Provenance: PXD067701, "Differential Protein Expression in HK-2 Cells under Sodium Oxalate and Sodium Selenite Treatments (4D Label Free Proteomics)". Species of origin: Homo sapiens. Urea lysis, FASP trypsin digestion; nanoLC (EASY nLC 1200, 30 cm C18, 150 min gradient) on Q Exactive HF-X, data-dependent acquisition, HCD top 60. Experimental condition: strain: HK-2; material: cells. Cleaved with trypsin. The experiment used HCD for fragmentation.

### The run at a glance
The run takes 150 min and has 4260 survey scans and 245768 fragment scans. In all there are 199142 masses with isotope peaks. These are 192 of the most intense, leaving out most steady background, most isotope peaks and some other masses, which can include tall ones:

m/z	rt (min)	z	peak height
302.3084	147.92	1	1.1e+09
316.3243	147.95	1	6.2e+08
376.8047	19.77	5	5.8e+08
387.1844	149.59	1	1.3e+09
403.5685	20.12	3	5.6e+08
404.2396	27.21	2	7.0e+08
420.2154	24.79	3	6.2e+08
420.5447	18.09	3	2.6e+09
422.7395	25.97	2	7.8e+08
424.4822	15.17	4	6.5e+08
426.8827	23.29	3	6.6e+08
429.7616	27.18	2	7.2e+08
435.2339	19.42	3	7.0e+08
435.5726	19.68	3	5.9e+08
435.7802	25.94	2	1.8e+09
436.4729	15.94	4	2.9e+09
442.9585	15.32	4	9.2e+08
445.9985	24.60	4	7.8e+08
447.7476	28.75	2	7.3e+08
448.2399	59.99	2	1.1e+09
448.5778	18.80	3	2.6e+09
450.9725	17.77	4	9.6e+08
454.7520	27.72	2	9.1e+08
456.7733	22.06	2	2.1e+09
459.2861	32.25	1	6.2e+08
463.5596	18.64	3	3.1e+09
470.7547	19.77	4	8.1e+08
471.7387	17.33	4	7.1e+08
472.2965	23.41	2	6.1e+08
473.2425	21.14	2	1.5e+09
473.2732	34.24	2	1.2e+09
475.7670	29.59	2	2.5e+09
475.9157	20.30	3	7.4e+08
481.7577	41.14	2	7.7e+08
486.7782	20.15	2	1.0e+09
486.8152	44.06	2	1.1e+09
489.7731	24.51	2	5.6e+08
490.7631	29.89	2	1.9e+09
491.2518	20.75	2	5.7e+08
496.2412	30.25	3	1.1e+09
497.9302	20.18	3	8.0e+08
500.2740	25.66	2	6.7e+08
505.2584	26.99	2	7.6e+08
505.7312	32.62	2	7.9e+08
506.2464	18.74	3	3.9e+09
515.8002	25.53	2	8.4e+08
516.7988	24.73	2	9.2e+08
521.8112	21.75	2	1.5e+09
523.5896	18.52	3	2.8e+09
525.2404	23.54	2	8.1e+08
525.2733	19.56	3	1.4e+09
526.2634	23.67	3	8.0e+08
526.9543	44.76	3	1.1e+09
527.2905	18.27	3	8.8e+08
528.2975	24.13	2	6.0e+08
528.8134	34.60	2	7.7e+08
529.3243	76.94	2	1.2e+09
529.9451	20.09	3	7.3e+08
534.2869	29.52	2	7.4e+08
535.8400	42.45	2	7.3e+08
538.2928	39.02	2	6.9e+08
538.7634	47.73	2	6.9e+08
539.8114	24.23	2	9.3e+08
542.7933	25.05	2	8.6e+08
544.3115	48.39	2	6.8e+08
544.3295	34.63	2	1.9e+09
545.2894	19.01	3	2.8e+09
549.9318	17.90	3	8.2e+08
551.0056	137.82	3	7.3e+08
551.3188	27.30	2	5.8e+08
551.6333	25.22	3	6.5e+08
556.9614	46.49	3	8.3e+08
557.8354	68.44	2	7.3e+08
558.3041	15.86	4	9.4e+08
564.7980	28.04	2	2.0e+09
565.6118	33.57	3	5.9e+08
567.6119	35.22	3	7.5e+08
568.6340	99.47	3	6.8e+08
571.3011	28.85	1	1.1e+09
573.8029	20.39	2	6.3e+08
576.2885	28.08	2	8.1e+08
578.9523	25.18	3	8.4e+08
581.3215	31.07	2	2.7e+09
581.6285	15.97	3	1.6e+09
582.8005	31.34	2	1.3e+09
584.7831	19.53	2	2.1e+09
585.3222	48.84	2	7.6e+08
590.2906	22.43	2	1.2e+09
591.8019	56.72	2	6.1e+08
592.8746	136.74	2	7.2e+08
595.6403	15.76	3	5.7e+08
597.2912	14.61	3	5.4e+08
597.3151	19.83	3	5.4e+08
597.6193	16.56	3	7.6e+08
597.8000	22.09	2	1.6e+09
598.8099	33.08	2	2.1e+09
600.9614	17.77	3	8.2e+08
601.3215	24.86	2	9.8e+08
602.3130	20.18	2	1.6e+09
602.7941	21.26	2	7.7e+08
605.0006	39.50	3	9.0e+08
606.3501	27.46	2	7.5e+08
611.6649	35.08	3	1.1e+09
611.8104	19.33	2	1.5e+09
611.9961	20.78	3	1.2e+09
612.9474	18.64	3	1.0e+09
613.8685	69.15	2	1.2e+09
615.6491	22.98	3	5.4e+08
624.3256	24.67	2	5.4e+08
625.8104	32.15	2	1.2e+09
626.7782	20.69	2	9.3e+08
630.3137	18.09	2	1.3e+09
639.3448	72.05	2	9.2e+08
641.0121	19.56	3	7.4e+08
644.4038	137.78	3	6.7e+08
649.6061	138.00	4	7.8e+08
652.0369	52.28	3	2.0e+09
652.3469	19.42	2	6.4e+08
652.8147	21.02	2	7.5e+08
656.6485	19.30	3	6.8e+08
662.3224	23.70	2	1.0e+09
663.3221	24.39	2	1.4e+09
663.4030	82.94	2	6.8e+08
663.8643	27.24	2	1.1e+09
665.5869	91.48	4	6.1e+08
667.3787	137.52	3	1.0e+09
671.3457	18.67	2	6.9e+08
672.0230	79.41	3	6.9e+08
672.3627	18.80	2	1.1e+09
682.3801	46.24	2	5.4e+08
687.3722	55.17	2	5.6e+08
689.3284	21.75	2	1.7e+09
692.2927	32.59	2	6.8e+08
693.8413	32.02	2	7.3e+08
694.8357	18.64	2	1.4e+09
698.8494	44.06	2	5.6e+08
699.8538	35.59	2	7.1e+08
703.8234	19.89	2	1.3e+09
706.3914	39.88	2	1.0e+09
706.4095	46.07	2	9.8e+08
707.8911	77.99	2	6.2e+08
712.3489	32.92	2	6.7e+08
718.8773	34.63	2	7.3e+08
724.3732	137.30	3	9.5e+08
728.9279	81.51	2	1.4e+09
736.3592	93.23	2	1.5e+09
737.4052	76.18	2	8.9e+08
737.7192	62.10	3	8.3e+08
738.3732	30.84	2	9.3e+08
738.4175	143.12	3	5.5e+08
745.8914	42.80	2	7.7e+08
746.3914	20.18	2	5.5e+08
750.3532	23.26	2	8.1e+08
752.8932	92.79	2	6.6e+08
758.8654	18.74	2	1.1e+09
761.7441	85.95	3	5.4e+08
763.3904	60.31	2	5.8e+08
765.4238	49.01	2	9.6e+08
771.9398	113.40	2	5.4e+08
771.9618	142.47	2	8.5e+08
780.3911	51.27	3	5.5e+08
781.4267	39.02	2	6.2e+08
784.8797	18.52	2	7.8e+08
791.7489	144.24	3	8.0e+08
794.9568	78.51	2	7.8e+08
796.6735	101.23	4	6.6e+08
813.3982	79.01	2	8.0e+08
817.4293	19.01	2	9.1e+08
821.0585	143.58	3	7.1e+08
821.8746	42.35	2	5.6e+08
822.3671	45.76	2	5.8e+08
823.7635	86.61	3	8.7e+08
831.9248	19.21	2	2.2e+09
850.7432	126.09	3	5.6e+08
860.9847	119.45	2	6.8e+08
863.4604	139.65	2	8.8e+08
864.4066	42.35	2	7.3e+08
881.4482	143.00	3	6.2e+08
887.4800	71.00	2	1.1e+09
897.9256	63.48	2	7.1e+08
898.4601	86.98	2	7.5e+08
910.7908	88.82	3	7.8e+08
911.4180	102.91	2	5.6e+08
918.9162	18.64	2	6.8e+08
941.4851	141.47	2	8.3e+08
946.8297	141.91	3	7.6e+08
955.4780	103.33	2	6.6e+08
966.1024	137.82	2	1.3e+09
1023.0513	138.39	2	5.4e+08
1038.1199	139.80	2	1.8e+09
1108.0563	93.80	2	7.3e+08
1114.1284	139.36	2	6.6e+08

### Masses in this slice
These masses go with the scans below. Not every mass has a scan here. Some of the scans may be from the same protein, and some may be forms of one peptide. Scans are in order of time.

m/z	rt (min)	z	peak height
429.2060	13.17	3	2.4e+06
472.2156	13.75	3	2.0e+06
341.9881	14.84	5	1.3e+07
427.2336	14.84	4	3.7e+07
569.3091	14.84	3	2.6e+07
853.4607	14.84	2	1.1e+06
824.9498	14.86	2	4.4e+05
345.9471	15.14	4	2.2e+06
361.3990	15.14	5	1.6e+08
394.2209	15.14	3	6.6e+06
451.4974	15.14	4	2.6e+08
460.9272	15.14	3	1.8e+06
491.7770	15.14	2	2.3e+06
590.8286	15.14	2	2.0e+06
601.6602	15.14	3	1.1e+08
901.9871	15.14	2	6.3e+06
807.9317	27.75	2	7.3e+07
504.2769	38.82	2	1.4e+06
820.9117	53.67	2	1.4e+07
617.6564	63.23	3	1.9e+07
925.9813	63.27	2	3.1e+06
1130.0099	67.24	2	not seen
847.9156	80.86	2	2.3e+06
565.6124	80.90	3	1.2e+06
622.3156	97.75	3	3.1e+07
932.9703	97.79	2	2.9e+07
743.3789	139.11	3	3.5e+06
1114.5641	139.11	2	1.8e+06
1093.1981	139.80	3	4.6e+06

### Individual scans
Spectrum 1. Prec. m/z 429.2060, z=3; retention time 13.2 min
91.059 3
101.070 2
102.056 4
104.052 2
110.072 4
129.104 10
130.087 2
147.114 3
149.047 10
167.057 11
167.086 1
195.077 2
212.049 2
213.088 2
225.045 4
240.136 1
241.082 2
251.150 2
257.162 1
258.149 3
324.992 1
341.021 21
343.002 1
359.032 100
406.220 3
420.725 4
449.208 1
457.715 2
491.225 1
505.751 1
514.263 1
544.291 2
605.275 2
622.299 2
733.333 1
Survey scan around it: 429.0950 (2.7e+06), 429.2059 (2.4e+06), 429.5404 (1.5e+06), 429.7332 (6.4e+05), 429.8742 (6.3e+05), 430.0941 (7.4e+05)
Peptide: EELHNQEMQK, 0.90
Protein: Splicing factor, proline- and glutamine-rich (SFPQ, P23246)
Assignments: 101.070 (immonium Q) | 102.056 (a1) | 104.052 (immonium M) | 110.072 (immonium H) | 129.104 (y1-H2O) | 130.087 (y1-NH3) | 147.114 (y1) | 241.082 (b2-H2O) | 257.162 (y2-H2O) | 258.149 (y2-NH3) | 406.220 (y3) | 457.715 (y7++) | 491.225 (b4-H2O) | 514.263 (y8++) | 605.275 (b5-H2O) | 733.333 (b6-H2O)

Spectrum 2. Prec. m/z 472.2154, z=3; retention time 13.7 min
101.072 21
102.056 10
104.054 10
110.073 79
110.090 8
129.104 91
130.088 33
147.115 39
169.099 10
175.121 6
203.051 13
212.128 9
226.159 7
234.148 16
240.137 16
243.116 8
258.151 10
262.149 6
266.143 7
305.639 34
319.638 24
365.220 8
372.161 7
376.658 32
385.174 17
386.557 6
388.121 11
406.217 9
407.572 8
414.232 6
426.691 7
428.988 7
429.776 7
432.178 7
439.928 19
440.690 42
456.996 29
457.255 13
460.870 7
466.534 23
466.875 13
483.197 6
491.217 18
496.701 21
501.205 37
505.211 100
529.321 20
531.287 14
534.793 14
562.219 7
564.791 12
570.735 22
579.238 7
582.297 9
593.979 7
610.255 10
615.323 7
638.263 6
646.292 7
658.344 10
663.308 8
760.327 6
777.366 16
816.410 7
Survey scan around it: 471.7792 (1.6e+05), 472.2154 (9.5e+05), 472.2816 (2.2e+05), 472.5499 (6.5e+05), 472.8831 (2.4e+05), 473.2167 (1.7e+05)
Peptide: M[+15.9949]E[-18.0106]ELHNQEMQK, 0.45 or M[+15.9949]EE[-18.0106]LHNQEMQK, 0.45
The doubt is over which residue is modified.
Protein: Splicing factor, proline- and glutamine-rich (SFPQ, P23246)
Assignments, taking the likeliest candidate: 101.072 (immonium Q) | 102.056 (immonium E) | 104.054 (immonium M) | 110.073 (immonium H) | 129.104 (y1-H2O) | 130.088 (y1-NH3) | 147.115 (y1) | 258.151 (y2-NH3) | 319.638 (b5++) | 376.658 (b6++) | 388.121 (b3) | 406.217 (y3) | 432.178 (b7-NH3++) | 440.690 (b7++) | 466.534 (precursor-NH3+++) | 483.197 (b4-H2O) | 496.701 (b8-NH3++) | 501.205 (b4) | 505.211 (b8++) | 562.219 (b9-NH3++) | 570.735 (b9++) | 638.263 (b5) | 646.292 (y5-NH3) | 760.327 (y6-NH3) | 777.366 (y6)

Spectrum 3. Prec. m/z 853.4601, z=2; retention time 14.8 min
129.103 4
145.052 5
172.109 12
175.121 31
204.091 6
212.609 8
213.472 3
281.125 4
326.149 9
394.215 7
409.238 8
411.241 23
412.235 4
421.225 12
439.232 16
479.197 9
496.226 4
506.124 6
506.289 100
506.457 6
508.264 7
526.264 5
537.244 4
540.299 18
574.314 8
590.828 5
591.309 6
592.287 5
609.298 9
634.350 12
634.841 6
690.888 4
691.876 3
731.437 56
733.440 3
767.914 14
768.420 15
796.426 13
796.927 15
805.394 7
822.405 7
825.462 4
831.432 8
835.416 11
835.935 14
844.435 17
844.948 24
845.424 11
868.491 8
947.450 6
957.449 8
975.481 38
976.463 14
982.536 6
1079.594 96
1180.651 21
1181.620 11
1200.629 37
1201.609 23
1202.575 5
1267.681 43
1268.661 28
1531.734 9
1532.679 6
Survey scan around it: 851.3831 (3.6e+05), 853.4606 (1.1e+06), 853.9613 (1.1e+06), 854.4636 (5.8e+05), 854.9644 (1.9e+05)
Peptide: GGGPGLSTPGGHPKPPHR, 0.99
Protein: Splicing factor, proline- and glutamine-rich (SFPQ, P23246)
Assignments: 175.121 (y1) | 326.149 (b5) | 409.238 (y3) | 411.241 (a6) | 421.225 (b6-H2O) | 439.232 (b6) | 506.289 (y4) | 508.264 (b7-H2O) | 526.264 (b7) | 540.299 (y10++) | 574.314 (internal PGGHPK) | 590.828 (y11++) | 592.287 (b14-NH3++) | 609.298 (b8-H2O) | 634.350 (y12++) | 690.888 (y13++) | 731.437 (y6) | 767.914 (y15++) | 768.420 (y15++ isotope) | 796.426 (y16++) | 796.927 (y16++ isotope) | 844.435 (precursor-H2O++) | 844.948 (precursor-NH3++) | 868.491 (y7) | 957.449 (b12-H2O) | 975.481 (b12) | 982.536 (y9) | 1079.594 (y10) | 1180.651 (y11) | 1200.629 (b14) | 1267.681 (y12)

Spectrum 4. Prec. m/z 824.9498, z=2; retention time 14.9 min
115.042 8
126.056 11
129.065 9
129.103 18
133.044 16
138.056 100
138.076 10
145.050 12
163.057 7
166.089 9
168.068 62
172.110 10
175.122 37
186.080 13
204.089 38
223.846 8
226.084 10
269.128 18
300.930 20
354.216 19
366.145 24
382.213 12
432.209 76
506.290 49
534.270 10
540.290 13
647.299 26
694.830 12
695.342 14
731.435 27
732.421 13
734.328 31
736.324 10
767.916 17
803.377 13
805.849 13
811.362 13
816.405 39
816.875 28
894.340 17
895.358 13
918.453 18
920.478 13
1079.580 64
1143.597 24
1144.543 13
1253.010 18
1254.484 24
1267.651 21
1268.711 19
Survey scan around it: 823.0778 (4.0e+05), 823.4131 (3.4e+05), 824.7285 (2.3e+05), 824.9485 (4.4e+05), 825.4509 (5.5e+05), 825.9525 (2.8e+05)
Against scan 3, this peptide measures about 57.02 Da lighter. Shared peaks include scan 3's y1, y4, y6, y10, y10++ and y15++. Shifted by that mass: that scan's b5 to 269.128 (b4 here), b6 to 382.213 (b5 here), b12 to 918.453 (b11 here), b14 to 1143.597 (b13 here).
Peptide: GGPGLSTPGGHPKPPHR, 0.80
Protein: Splicing factor, proline- and glutamine-rich (SFPQ, P23246), if the peptide is right
Assignments: 175.122 (y1) | 269.128 (b4) | 354.216 (a5) | 382.213 (b5) | 506.290 (y4) | 540.290 (y10++) | 731.435 (y6) | 767.916 (y15++) | 918.453 (b11) | 1079.580 (y10) | 1143.597 (b13) | 1267.651 (y12)

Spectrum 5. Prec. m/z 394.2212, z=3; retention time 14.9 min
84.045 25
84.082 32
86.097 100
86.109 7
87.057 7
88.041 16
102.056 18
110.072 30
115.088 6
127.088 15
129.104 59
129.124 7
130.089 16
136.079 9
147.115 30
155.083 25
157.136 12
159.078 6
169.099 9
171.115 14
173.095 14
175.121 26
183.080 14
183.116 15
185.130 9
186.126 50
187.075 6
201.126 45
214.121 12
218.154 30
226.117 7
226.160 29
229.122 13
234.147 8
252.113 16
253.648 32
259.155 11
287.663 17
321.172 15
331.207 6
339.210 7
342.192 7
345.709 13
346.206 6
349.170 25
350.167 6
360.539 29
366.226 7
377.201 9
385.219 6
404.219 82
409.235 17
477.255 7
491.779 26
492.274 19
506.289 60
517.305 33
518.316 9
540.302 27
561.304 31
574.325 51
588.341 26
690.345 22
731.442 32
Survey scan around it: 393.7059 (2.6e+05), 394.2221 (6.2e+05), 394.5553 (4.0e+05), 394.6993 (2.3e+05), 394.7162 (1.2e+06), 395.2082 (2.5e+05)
Compared with scan 3, the neutral mass is about 525.26 Da lighter. Recurring here: that scan's y1, y3, y4, y6 and y10++.
Peptide: TPGGHPKPPHR, 0.99
Protein: Splicing factor, proline- and glutamine-rich (SFPQ, P23246)
Assignments: 84.082 (immonium K-NH3) | 110.072 (immonium H) | 171.115 (a2) | 175.121 (y1) | 253.648 (y4++) | 360.539 (y10+++) | 366.226 (y6++) | 409.235 (y3) | 491.779 (y9++) | 506.289 (y4) | 540.302 (y10++) | 731.442 (y6)

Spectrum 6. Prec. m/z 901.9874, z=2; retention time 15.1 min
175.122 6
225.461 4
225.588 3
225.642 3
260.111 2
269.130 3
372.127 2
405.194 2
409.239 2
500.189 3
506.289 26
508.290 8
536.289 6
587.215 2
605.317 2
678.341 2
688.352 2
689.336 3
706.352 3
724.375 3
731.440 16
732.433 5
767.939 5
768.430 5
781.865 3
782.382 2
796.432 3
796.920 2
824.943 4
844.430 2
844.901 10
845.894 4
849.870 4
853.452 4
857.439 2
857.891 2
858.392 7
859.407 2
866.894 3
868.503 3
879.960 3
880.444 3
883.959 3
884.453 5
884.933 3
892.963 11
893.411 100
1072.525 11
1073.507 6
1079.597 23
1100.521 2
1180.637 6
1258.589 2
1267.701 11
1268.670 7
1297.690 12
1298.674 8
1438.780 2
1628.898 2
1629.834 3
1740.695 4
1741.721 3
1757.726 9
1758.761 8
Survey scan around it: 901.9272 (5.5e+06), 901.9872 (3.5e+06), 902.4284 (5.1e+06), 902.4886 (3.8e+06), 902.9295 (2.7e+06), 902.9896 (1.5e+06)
Relative to scan 3, the neutral mass is about 97.05 Da heavier. Recurring here: that scan's y3, y4, y6, y7, y10, y11, y12 and y16++. Moved by the same mass: scan 3's b6 to 536.289 (b7 here), b12 to 1072.525 (b13 here), b14 to 1297.690 (b15 here).
Peptide: PGGGPGLSTPGGHPKPPHR, 0.99
Protein: Splicing factor, proline- and glutamine-rich (SFPQ, P23246)
Assignments: 175.122 (y1) | 269.130 (b4) | 405.194 (b6-H2O) | 409.239 (y3) | 506.289 (y4) | 508.290 (a7) | 536.289 (b7) | 605.317 (b8-H2O) | 706.352 (b9-H2O) | 724.375 (b9) | 731.440 (y6) | 767.939 (y15++) | 796.432 (y16++) | 824.943 (y17++) | 844.430 (y18-H2O++) | 853.452 (y18++) | 868.503 (y7) | 892.963 (precursor-H2O++) | 1072.525 (b13) | 1079.597 (y10) | 1180.637 (y11) | 1267.701 (y12) | 1297.690 (b15)

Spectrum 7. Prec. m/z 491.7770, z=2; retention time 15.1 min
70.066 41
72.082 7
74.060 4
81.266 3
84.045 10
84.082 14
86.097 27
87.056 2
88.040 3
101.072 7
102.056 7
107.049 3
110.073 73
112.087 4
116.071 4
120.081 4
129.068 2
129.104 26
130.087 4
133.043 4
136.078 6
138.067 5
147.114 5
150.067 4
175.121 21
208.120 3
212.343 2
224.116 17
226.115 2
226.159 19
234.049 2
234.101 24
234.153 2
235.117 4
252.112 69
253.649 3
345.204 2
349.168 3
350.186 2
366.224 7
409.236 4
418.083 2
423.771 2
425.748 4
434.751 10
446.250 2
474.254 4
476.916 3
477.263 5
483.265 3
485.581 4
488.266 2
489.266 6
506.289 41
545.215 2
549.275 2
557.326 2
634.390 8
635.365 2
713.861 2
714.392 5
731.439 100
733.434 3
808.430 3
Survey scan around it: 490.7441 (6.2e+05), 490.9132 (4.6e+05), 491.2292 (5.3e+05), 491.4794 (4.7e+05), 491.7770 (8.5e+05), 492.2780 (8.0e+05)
Compared with scan 5, the neutral mass is about 198.10 Da lighter. The two peak together, so the shorter may have broken off the longer in the ion source. Shared peaks include scan 5's y1, y3, y4, y4++, y6 and y6++.
Peptide: GGHPKPPHR, 0.99
Protein: Splicing factor, proline- and glutamine-rich (SFPQ, P23246)
Assignments: 70.066 (immonium P) | 84.082 (immonium K-NH3) | 87.056 (a2) | 110.073 (immonium H) | 112.087 (immonium R-NH3) | 175.121 (y1) | 224.116 (a3) | 226.159 (internal PK) | 234.101 (b3-H2O) | 252.112 (b3) | 253.649 (y4++) | 349.168 (b4) | 366.224 (y6++) | 409.236 (y3) | 434.751 (y7++) | 477.263 (b5) | 483.265 (precursor-NH3++) | 489.266 (y4-NH3) | 506.289 (y4) | 557.326 (internal PKPPH) | 634.390 (y5) | 731.439 (y6) | 808.430 (b8)

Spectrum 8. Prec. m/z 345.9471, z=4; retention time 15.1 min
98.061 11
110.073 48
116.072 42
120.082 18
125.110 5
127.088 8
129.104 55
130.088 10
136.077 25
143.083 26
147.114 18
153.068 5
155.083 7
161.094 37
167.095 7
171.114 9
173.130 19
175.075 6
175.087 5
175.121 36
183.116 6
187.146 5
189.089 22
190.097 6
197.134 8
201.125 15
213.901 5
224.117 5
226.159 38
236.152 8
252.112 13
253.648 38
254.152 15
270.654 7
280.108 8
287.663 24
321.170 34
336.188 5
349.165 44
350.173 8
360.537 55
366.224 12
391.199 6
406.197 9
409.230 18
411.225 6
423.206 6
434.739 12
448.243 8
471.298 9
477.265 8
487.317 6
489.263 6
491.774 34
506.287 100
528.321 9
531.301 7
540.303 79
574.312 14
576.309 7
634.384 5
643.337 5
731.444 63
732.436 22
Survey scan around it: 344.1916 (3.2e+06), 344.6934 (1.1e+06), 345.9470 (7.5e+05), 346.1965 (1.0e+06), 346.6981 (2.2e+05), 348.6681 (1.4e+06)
Relative to scan 5, the neutral mass is about 200.12 Da heavier. The two peak together, so the shorter may have broken off the longer in the ion source. The peaks in common include scan 5's y3, y4, y4++, y6, y6++, y9++, y10++ and y10+++.
Peptide: LSTPGGHPKPPHR, 0.99
Protein: Splicing factor, proline- and glutamine-rich (SFPQ, P23246)
Assignments: 110.073 (immonium H) | 127.088 (internal PG-CO) | 155.083 (internal PG) | 161.094 (internal ST-CO) | 173.130 (a2) | 175.121 (y1) | 183.116 (b2-H2O) | 189.089 (internal ST) | 201.125 (b2) | 226.159 (internal PK) | 252.112 (internal GGH) | 253.648 (y4++) | 270.654 (y10++++) | 349.165 (internal PGGH) | 360.537 (y10+++) | 366.224 (y6++) | 409.230 (y3) | 489.263 (y4-NH3) | 491.774 (y9++) | 506.287 (y4) | 540.303 (y10++) | 574.312 (internal PGGHPK) | 634.384 (y5) | 731.444 (y6)

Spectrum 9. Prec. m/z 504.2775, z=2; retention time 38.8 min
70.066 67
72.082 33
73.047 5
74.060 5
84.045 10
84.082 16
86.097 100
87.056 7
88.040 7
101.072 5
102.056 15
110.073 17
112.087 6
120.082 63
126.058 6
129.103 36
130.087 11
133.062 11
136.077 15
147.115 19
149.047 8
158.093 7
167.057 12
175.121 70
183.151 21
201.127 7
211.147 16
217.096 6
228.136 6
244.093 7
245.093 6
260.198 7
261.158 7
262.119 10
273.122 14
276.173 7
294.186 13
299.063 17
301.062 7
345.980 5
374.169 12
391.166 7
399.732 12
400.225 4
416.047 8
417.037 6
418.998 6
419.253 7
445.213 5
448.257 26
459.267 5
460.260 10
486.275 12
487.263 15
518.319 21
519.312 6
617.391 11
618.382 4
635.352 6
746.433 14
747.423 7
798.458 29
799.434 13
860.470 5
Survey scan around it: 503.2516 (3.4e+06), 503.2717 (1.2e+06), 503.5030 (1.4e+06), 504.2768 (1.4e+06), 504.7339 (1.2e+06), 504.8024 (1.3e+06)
Peptide: FNEVVIMR, 0.98
Protein: Serine/threonine-protein kinase PAK 4 (PAK4, O96013) (or a close relative)
Assignments: 72.082 (immonium V) | 84.045 (immonium E-H2O) | 86.097 (immonium L/I) | 87.056 (immonium N) | 102.056 (immonium E) | 112.087 (immonium R-NH3) | 120.082 (immonium F) | 158.093 (y1-NH3) | 175.121 (y1) | 245.093 (b2-NH3) | 262.119 (b2) | 391.166 (b3) | 419.253 (y3) | 518.319 (y4) | 617.391 (y5) | 746.433 (y6) | 860.470 (y7)

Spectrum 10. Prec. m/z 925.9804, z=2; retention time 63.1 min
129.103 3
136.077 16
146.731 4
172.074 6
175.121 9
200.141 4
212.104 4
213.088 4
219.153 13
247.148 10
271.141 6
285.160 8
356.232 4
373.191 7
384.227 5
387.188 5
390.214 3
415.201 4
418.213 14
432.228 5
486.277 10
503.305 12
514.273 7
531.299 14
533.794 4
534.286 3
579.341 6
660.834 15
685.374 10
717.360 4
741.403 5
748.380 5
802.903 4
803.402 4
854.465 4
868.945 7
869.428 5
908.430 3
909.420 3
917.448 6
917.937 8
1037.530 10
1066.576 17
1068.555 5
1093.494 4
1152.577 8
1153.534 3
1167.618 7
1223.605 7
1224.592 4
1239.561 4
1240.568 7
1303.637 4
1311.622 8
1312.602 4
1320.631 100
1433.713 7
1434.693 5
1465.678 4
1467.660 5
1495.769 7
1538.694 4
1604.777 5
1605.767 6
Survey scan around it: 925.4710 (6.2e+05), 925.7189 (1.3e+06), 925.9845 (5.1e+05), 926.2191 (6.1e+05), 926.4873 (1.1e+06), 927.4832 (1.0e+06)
Peptide: FVGNLPADITEDEFKR, 0.85
Protein: Splicing factor, proline- and glutamine-rich (SFPQ, P23246)
Assignments: 172.074 (internal GN) | 175.121 (y1) | 219.153 (a2) | 247.148 (b2) | 271.141 (internal VGN) | 285.160 (internal GNL) | 384.227 (internal VGNL) | 390.214 (a4) | 418.213 (b4) | 503.305 (a5) | 514.273 (b5-NH3) | 531.299 (b5) | 660.834 (y11++) | 717.360 (y12++) | 802.903 (y14++) | 803.402 (y14++ isotope) | 917.448 (precursor-NH3++) | 1037.530 (y8) | 1152.577 (y9) | 1223.605 (y10) | 1303.637 (y11-NH3) | 1320.631 (y11) | 1433.713 (y12) | 1604.777 (y14) | 1605.767 (y14 isotope)

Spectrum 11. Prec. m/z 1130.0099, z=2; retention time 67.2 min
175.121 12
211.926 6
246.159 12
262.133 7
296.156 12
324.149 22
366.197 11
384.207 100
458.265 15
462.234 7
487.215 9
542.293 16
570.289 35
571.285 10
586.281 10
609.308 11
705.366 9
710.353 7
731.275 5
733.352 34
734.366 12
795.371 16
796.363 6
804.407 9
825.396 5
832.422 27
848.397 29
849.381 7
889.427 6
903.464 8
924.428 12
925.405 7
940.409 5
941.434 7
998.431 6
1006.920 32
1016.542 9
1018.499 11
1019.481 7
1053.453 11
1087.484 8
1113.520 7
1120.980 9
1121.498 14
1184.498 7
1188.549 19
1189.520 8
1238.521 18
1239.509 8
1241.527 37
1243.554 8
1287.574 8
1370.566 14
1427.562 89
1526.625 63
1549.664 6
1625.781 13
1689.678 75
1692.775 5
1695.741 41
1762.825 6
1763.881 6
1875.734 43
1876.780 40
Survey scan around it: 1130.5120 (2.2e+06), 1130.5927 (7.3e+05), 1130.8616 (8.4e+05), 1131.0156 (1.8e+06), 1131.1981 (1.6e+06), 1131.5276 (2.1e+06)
Peptide: FVHWYVGEGMEEGEFSEAR, 0.99
Protein: Tubulin alpha-1B chain (TUBA1B, P68363) (or a close relative)
Assignments: 175.121 (y1) | 246.159 (y2) | 324.149 (internal HW) | 366.197 (b3-H2O) | 384.207 (b3) | 462.234 (y4) | 487.215 (internal HWY) | 542.293 (a4) | 570.289 (b4) | 586.281 (internal VHWY) | 609.308 (y5) | 733.352 (b5) | 795.371 (y7) | 832.422 (b6) | 889.427 (b7) | 924.428 (y8) | 998.431 (b17-H2O++) | 1006.920 (y17++) | 1018.499 (b8) | 1053.453 (y9) | 1120.980 (precursor-H2O++) | 1121.498 (precursor-NH3++) | 1184.498 (y10) | 1188.549 (b10-H2O) | 1241.527 (y11) | 1370.566 (y12) | 1427.562 (y13)

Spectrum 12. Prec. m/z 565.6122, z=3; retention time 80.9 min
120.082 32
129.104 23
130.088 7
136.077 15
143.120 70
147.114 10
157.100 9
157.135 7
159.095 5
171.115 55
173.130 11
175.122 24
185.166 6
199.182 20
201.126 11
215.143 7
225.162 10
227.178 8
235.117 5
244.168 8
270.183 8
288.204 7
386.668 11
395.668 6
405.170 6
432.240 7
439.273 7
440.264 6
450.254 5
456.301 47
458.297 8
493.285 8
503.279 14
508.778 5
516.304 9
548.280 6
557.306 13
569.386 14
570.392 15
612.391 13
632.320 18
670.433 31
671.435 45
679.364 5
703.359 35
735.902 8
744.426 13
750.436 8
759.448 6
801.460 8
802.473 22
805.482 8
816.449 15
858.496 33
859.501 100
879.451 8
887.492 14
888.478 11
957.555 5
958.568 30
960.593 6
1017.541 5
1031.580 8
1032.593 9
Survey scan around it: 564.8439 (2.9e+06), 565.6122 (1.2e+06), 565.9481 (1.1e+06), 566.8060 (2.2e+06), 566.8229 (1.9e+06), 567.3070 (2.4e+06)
Peptide: C[+57.0215]MLSNTTAIAEAWAR, 0.90
Protein: Tubulin alpha-1B chain (TUBA1B, P68363) (or a close relative)
Assignments: 159.095 (immonium W) | 175.122 (y1) | 405.170 (b3) | 432.240 (y3) | 503.279 (y4) | 632.320 (y5) | 703.359 (y6) | 816.449 (y7) | 887.492 (y8)

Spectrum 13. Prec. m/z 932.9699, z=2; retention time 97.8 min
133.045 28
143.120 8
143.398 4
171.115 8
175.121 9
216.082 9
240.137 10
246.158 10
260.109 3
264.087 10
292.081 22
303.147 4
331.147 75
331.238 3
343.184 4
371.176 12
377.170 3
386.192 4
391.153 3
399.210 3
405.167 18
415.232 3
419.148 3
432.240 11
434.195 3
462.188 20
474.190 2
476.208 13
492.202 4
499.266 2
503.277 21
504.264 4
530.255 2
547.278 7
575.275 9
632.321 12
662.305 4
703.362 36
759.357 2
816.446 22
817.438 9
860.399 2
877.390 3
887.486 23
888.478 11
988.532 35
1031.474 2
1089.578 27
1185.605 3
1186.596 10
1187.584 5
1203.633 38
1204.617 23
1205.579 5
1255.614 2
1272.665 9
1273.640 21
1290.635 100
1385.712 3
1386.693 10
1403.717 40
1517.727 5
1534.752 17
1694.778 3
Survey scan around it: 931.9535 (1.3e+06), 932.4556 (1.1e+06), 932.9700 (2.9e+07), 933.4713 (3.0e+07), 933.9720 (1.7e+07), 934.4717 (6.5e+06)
Compared with scan 12, the neutral mass is about 170.11 Da heavier. Shared peaks include that scan's y1, y3, y4, y5, y6, y7 and y8. Shifted by that mass: scan 12's b3 to 575.275 (b5 here).
Peptide: AVC[+57.0215]MLSNTTAIAEAWAR, 0.99
Protein: Tubulin alpha-1B chain (TUBA1B, P68363) (or a close relative)
Assignments: 133.045 (immonium C(cam)) | 143.120 (a2) | 171.115 (b2) | 175.121 (y1) | 246.158 (y2) | 260.109 (internal VC[+57.0215]) | 264.087 (internal C[+57.0215]M-CO) | 292.081 (internal C[+57.0215]M) | 303.147 (a3) | 331.147 (b3) | 391.153 (internal VC[+57.0215]M) | 405.167 (internal C[+57.0215]ML) | 432.240 (y3) | 434.195 (a4) | 462.188 (b4) | 492.202 (internal C[+57.0215]MLS) | 503.277 (y4) | 547.278 (a5) | 575.275 (b5) | 632.321 (y5) | 662.305 (b6) | 703.362 (y6) | 816.446 (y7) | 877.390 (b8) | 887.486 (y8) | 988.532 (y9) | 1031.474 (b10-H2O) | 1089.578 (y10) | 1185.605 (y11-H2O) | 1186.596 (y11-NH3) | 1203.633 (y11) | 1272.665 (y12-H2O) | 1273.640 (y12-NH3) | 1290.635 (y12) | 1385.712 (y13-H2O) | 1386.693 (y13-NH3)

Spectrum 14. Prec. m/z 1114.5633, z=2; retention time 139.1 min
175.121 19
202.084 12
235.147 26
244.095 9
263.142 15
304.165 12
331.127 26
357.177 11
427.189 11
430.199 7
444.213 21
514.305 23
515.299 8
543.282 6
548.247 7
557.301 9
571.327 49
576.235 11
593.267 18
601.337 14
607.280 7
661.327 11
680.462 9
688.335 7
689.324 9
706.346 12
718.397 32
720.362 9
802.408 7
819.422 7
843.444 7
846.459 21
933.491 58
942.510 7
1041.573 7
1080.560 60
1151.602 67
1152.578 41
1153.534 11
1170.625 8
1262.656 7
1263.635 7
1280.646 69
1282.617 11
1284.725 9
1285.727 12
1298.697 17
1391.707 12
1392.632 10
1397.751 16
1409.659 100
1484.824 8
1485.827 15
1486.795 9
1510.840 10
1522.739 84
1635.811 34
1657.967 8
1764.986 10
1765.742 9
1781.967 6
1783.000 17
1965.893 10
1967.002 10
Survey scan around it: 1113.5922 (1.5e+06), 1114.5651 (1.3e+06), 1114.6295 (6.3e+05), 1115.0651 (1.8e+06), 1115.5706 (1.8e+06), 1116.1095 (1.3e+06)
Peptide: YVSNELLEEAFSQFGPIER, 0.99
Protein: Splicing factor, proline- and glutamine-rich (SFPQ, P23246)
Assignments: 175.121 (y1) | 202.084 (internal SN) | 235.147 (a2) | 244.095 (internal NE) | 263.142 (b2) | 304.165 (y2) | 331.127 (internal SNE) | 430.199 (internal VSNE) | 444.213 (internal SNEL) | 514.305 (y4) | 571.327 (y5) | 576.235 (b5-NH3) | 593.267 (b5) | 688.335 (b6-H2O) | 689.324 (b6-NH3) | 706.346 (b6) | 718.397 (y6) | 802.408 (b7-NH3) | 819.422 (b7) | 846.459 (y7) | 933.491 (y8) | 1080.560 (y9) | 1151.602 (y10) | 1263.635 (y11-NH3) | 1280.646 (y11)

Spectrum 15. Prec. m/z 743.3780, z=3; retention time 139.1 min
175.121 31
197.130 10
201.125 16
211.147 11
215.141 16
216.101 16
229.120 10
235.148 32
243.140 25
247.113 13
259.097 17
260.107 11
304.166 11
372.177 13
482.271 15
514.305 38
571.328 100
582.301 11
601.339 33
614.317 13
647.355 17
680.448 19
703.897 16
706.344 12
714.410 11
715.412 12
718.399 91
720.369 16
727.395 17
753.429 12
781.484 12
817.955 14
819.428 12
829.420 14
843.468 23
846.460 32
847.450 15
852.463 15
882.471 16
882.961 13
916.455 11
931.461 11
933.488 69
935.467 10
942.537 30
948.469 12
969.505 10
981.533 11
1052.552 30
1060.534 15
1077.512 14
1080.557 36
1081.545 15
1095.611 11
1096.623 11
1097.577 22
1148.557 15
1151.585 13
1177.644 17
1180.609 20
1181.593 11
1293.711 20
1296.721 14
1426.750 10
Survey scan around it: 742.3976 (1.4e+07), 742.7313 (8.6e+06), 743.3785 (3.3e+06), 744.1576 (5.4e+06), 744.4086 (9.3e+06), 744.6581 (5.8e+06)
Same neutral mass as scan 14, at another charge and at about the same time. The peaks in common include scan 14's y2, y4, y5, y6, y7, y8, y9 and y10.
Peptide: YVSNELLEEAFSQFGPIER, 0.99
Protein: Splicing factor, proline- and glutamine-rich (SFPQ, P23246)
Assignments: 175.121 (y1) | 211.147 (internal PI) | 216.101 (internal SQ) | 235.148 (a2) | 259.097 (internal EE) | 304.166 (y2) | 372.177 (internal LEE) | 514.305 (y4) | 571.328 (y5) | 706.344 (b6) | 718.399 (y6) | 819.428 (b7) | 829.420 (y7-NH3) | 846.460 (y7) | 882.961 (y15++) | 916.455 (y8-NH3) | 931.461 (y16-NH3++) | 933.488 (y8) | 948.469 (b8) | 1077.512 (b9) | 1080.557 (y9) | 1148.557 (b10) | 1151.585 (y10)

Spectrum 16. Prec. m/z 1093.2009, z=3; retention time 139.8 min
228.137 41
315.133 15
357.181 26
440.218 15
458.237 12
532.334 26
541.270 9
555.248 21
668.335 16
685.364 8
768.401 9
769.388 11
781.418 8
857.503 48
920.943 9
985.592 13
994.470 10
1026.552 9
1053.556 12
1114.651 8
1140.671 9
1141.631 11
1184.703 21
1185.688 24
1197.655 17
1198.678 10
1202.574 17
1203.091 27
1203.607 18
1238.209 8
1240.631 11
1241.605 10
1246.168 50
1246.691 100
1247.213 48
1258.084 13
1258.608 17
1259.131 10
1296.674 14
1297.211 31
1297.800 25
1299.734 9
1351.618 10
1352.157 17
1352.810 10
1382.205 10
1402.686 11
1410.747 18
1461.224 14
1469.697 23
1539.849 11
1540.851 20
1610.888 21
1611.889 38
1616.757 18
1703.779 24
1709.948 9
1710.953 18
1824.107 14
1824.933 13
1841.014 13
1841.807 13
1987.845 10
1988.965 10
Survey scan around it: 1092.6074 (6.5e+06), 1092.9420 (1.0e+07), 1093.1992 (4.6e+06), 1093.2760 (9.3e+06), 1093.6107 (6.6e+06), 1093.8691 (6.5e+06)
Peptide: ADQC[+57.0215]TGLQGFLVFHSFGGGTGSGFTSLLMER, 0.80
Protein: Tubulin alpha-1B chain (TUBA1B, P68363) (or a close relative), if the peptide is right
Assignments: 315.133 (b3) | 920.943 (y18++) | 994.470 (y19++) | 1053.556 (y9) | 1202.574 (y23++) | 1258.084 (y24-NH3++) | 1469.697 (y15) | 1616.757 (y16) | 1703.779 (y17)

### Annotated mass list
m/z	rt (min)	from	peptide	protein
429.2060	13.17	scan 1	EELHNQEMQK	SFPQ
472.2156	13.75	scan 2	M[+15.9949]E[-18.0106]ELHNQEMQK (site uncertain)	SFPQ
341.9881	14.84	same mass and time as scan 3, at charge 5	GGGPGLSTPGGHPKPPHR	SFPQ
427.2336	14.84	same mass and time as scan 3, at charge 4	GGGPGLSTPGGHPKPPHR	SFPQ
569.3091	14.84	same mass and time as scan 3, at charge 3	GGGPGLSTPGGHPKPPHR	SFPQ
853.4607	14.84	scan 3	GGGPGLSTPGGHPKPPHR	SFPQ
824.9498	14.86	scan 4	GGPGLSTPGGHPKPPHR (uncertain)	SFPQ, if the peptide is right
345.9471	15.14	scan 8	LSTPGGHPKPPHR	SFPQ
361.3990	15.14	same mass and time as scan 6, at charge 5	PGGGPGLSTPGGHPKPPHR	SFPQ
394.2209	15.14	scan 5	TPGGHPKPPHR	SFPQ
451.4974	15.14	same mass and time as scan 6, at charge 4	PGGGPGLSTPGGHPKPPHR	SFPQ
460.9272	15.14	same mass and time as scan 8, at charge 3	LSTPGGHPKPPHR	SFPQ
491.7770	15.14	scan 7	GGHPKPPHR	SFPQ
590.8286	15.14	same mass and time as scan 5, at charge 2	TPGGHPKPPHR	SFPQ
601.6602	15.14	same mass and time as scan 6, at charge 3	PGGGPGLSTPGGHPKPPHR	SFPQ
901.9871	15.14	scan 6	PGGGPGLSTPGGHPKPPHR	SFPQ
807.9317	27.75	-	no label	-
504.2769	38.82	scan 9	FNEVVIMR	PAK4 (or a close relative)
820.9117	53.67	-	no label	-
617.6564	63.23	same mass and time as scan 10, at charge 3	FVGNLPADITEDEFKR	SFPQ
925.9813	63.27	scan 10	FVGNLPADITEDEFKR	SFPQ
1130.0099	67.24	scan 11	FVHWYVGEGMEEGEFSEAR	TUBA1B (or a close relative)
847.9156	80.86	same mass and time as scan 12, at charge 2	C[+57.0215]MLSNTTAIAEAWAR	TUBA1B (or a close relative)
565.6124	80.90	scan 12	C[+57.0215]MLSNTTAIAEAWAR	TUBA1B (or a close relative)
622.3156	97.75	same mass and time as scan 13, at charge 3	AVC[+57.0215]MLSNTTAIAEAWAR	TUBA1B (or a close relative)
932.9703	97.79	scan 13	AVC[+57.0215]MLSNTTAIAEAWAR	TUBA1B (or a close relative)
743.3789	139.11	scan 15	YVSNELLEEAFSQFGPIER	SFPQ
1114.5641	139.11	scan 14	YVSNELLEEAFSQFGPIER	SFPQ
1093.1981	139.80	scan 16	ADQC[+57.0215]TGLQGFLVFHSFGGGTGSGFTSLLMER (uncertain)	TUBA1B (or a close relative), if the peptide is right

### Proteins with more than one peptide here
- Scans 1, 2, 3, 5, 6, 7, 8, 10, 14 and 15: 9 peptides of Splicing factor, proline- and glutamine-rich (SFPQ, P23246). These scans cover residues 218-236, 300-315, 381-399 and 549-559 of its 707 residues. Scan 4 may belong here too.
- Scans 11, 12 and 13: 3 peptides of Tubulin alpha-1B chain (TUBA1B, P68363). These scans cover residues 374-390 and 404-422 of its 451 residues. Each could also come from a close relative. Scan 16 may belong here too.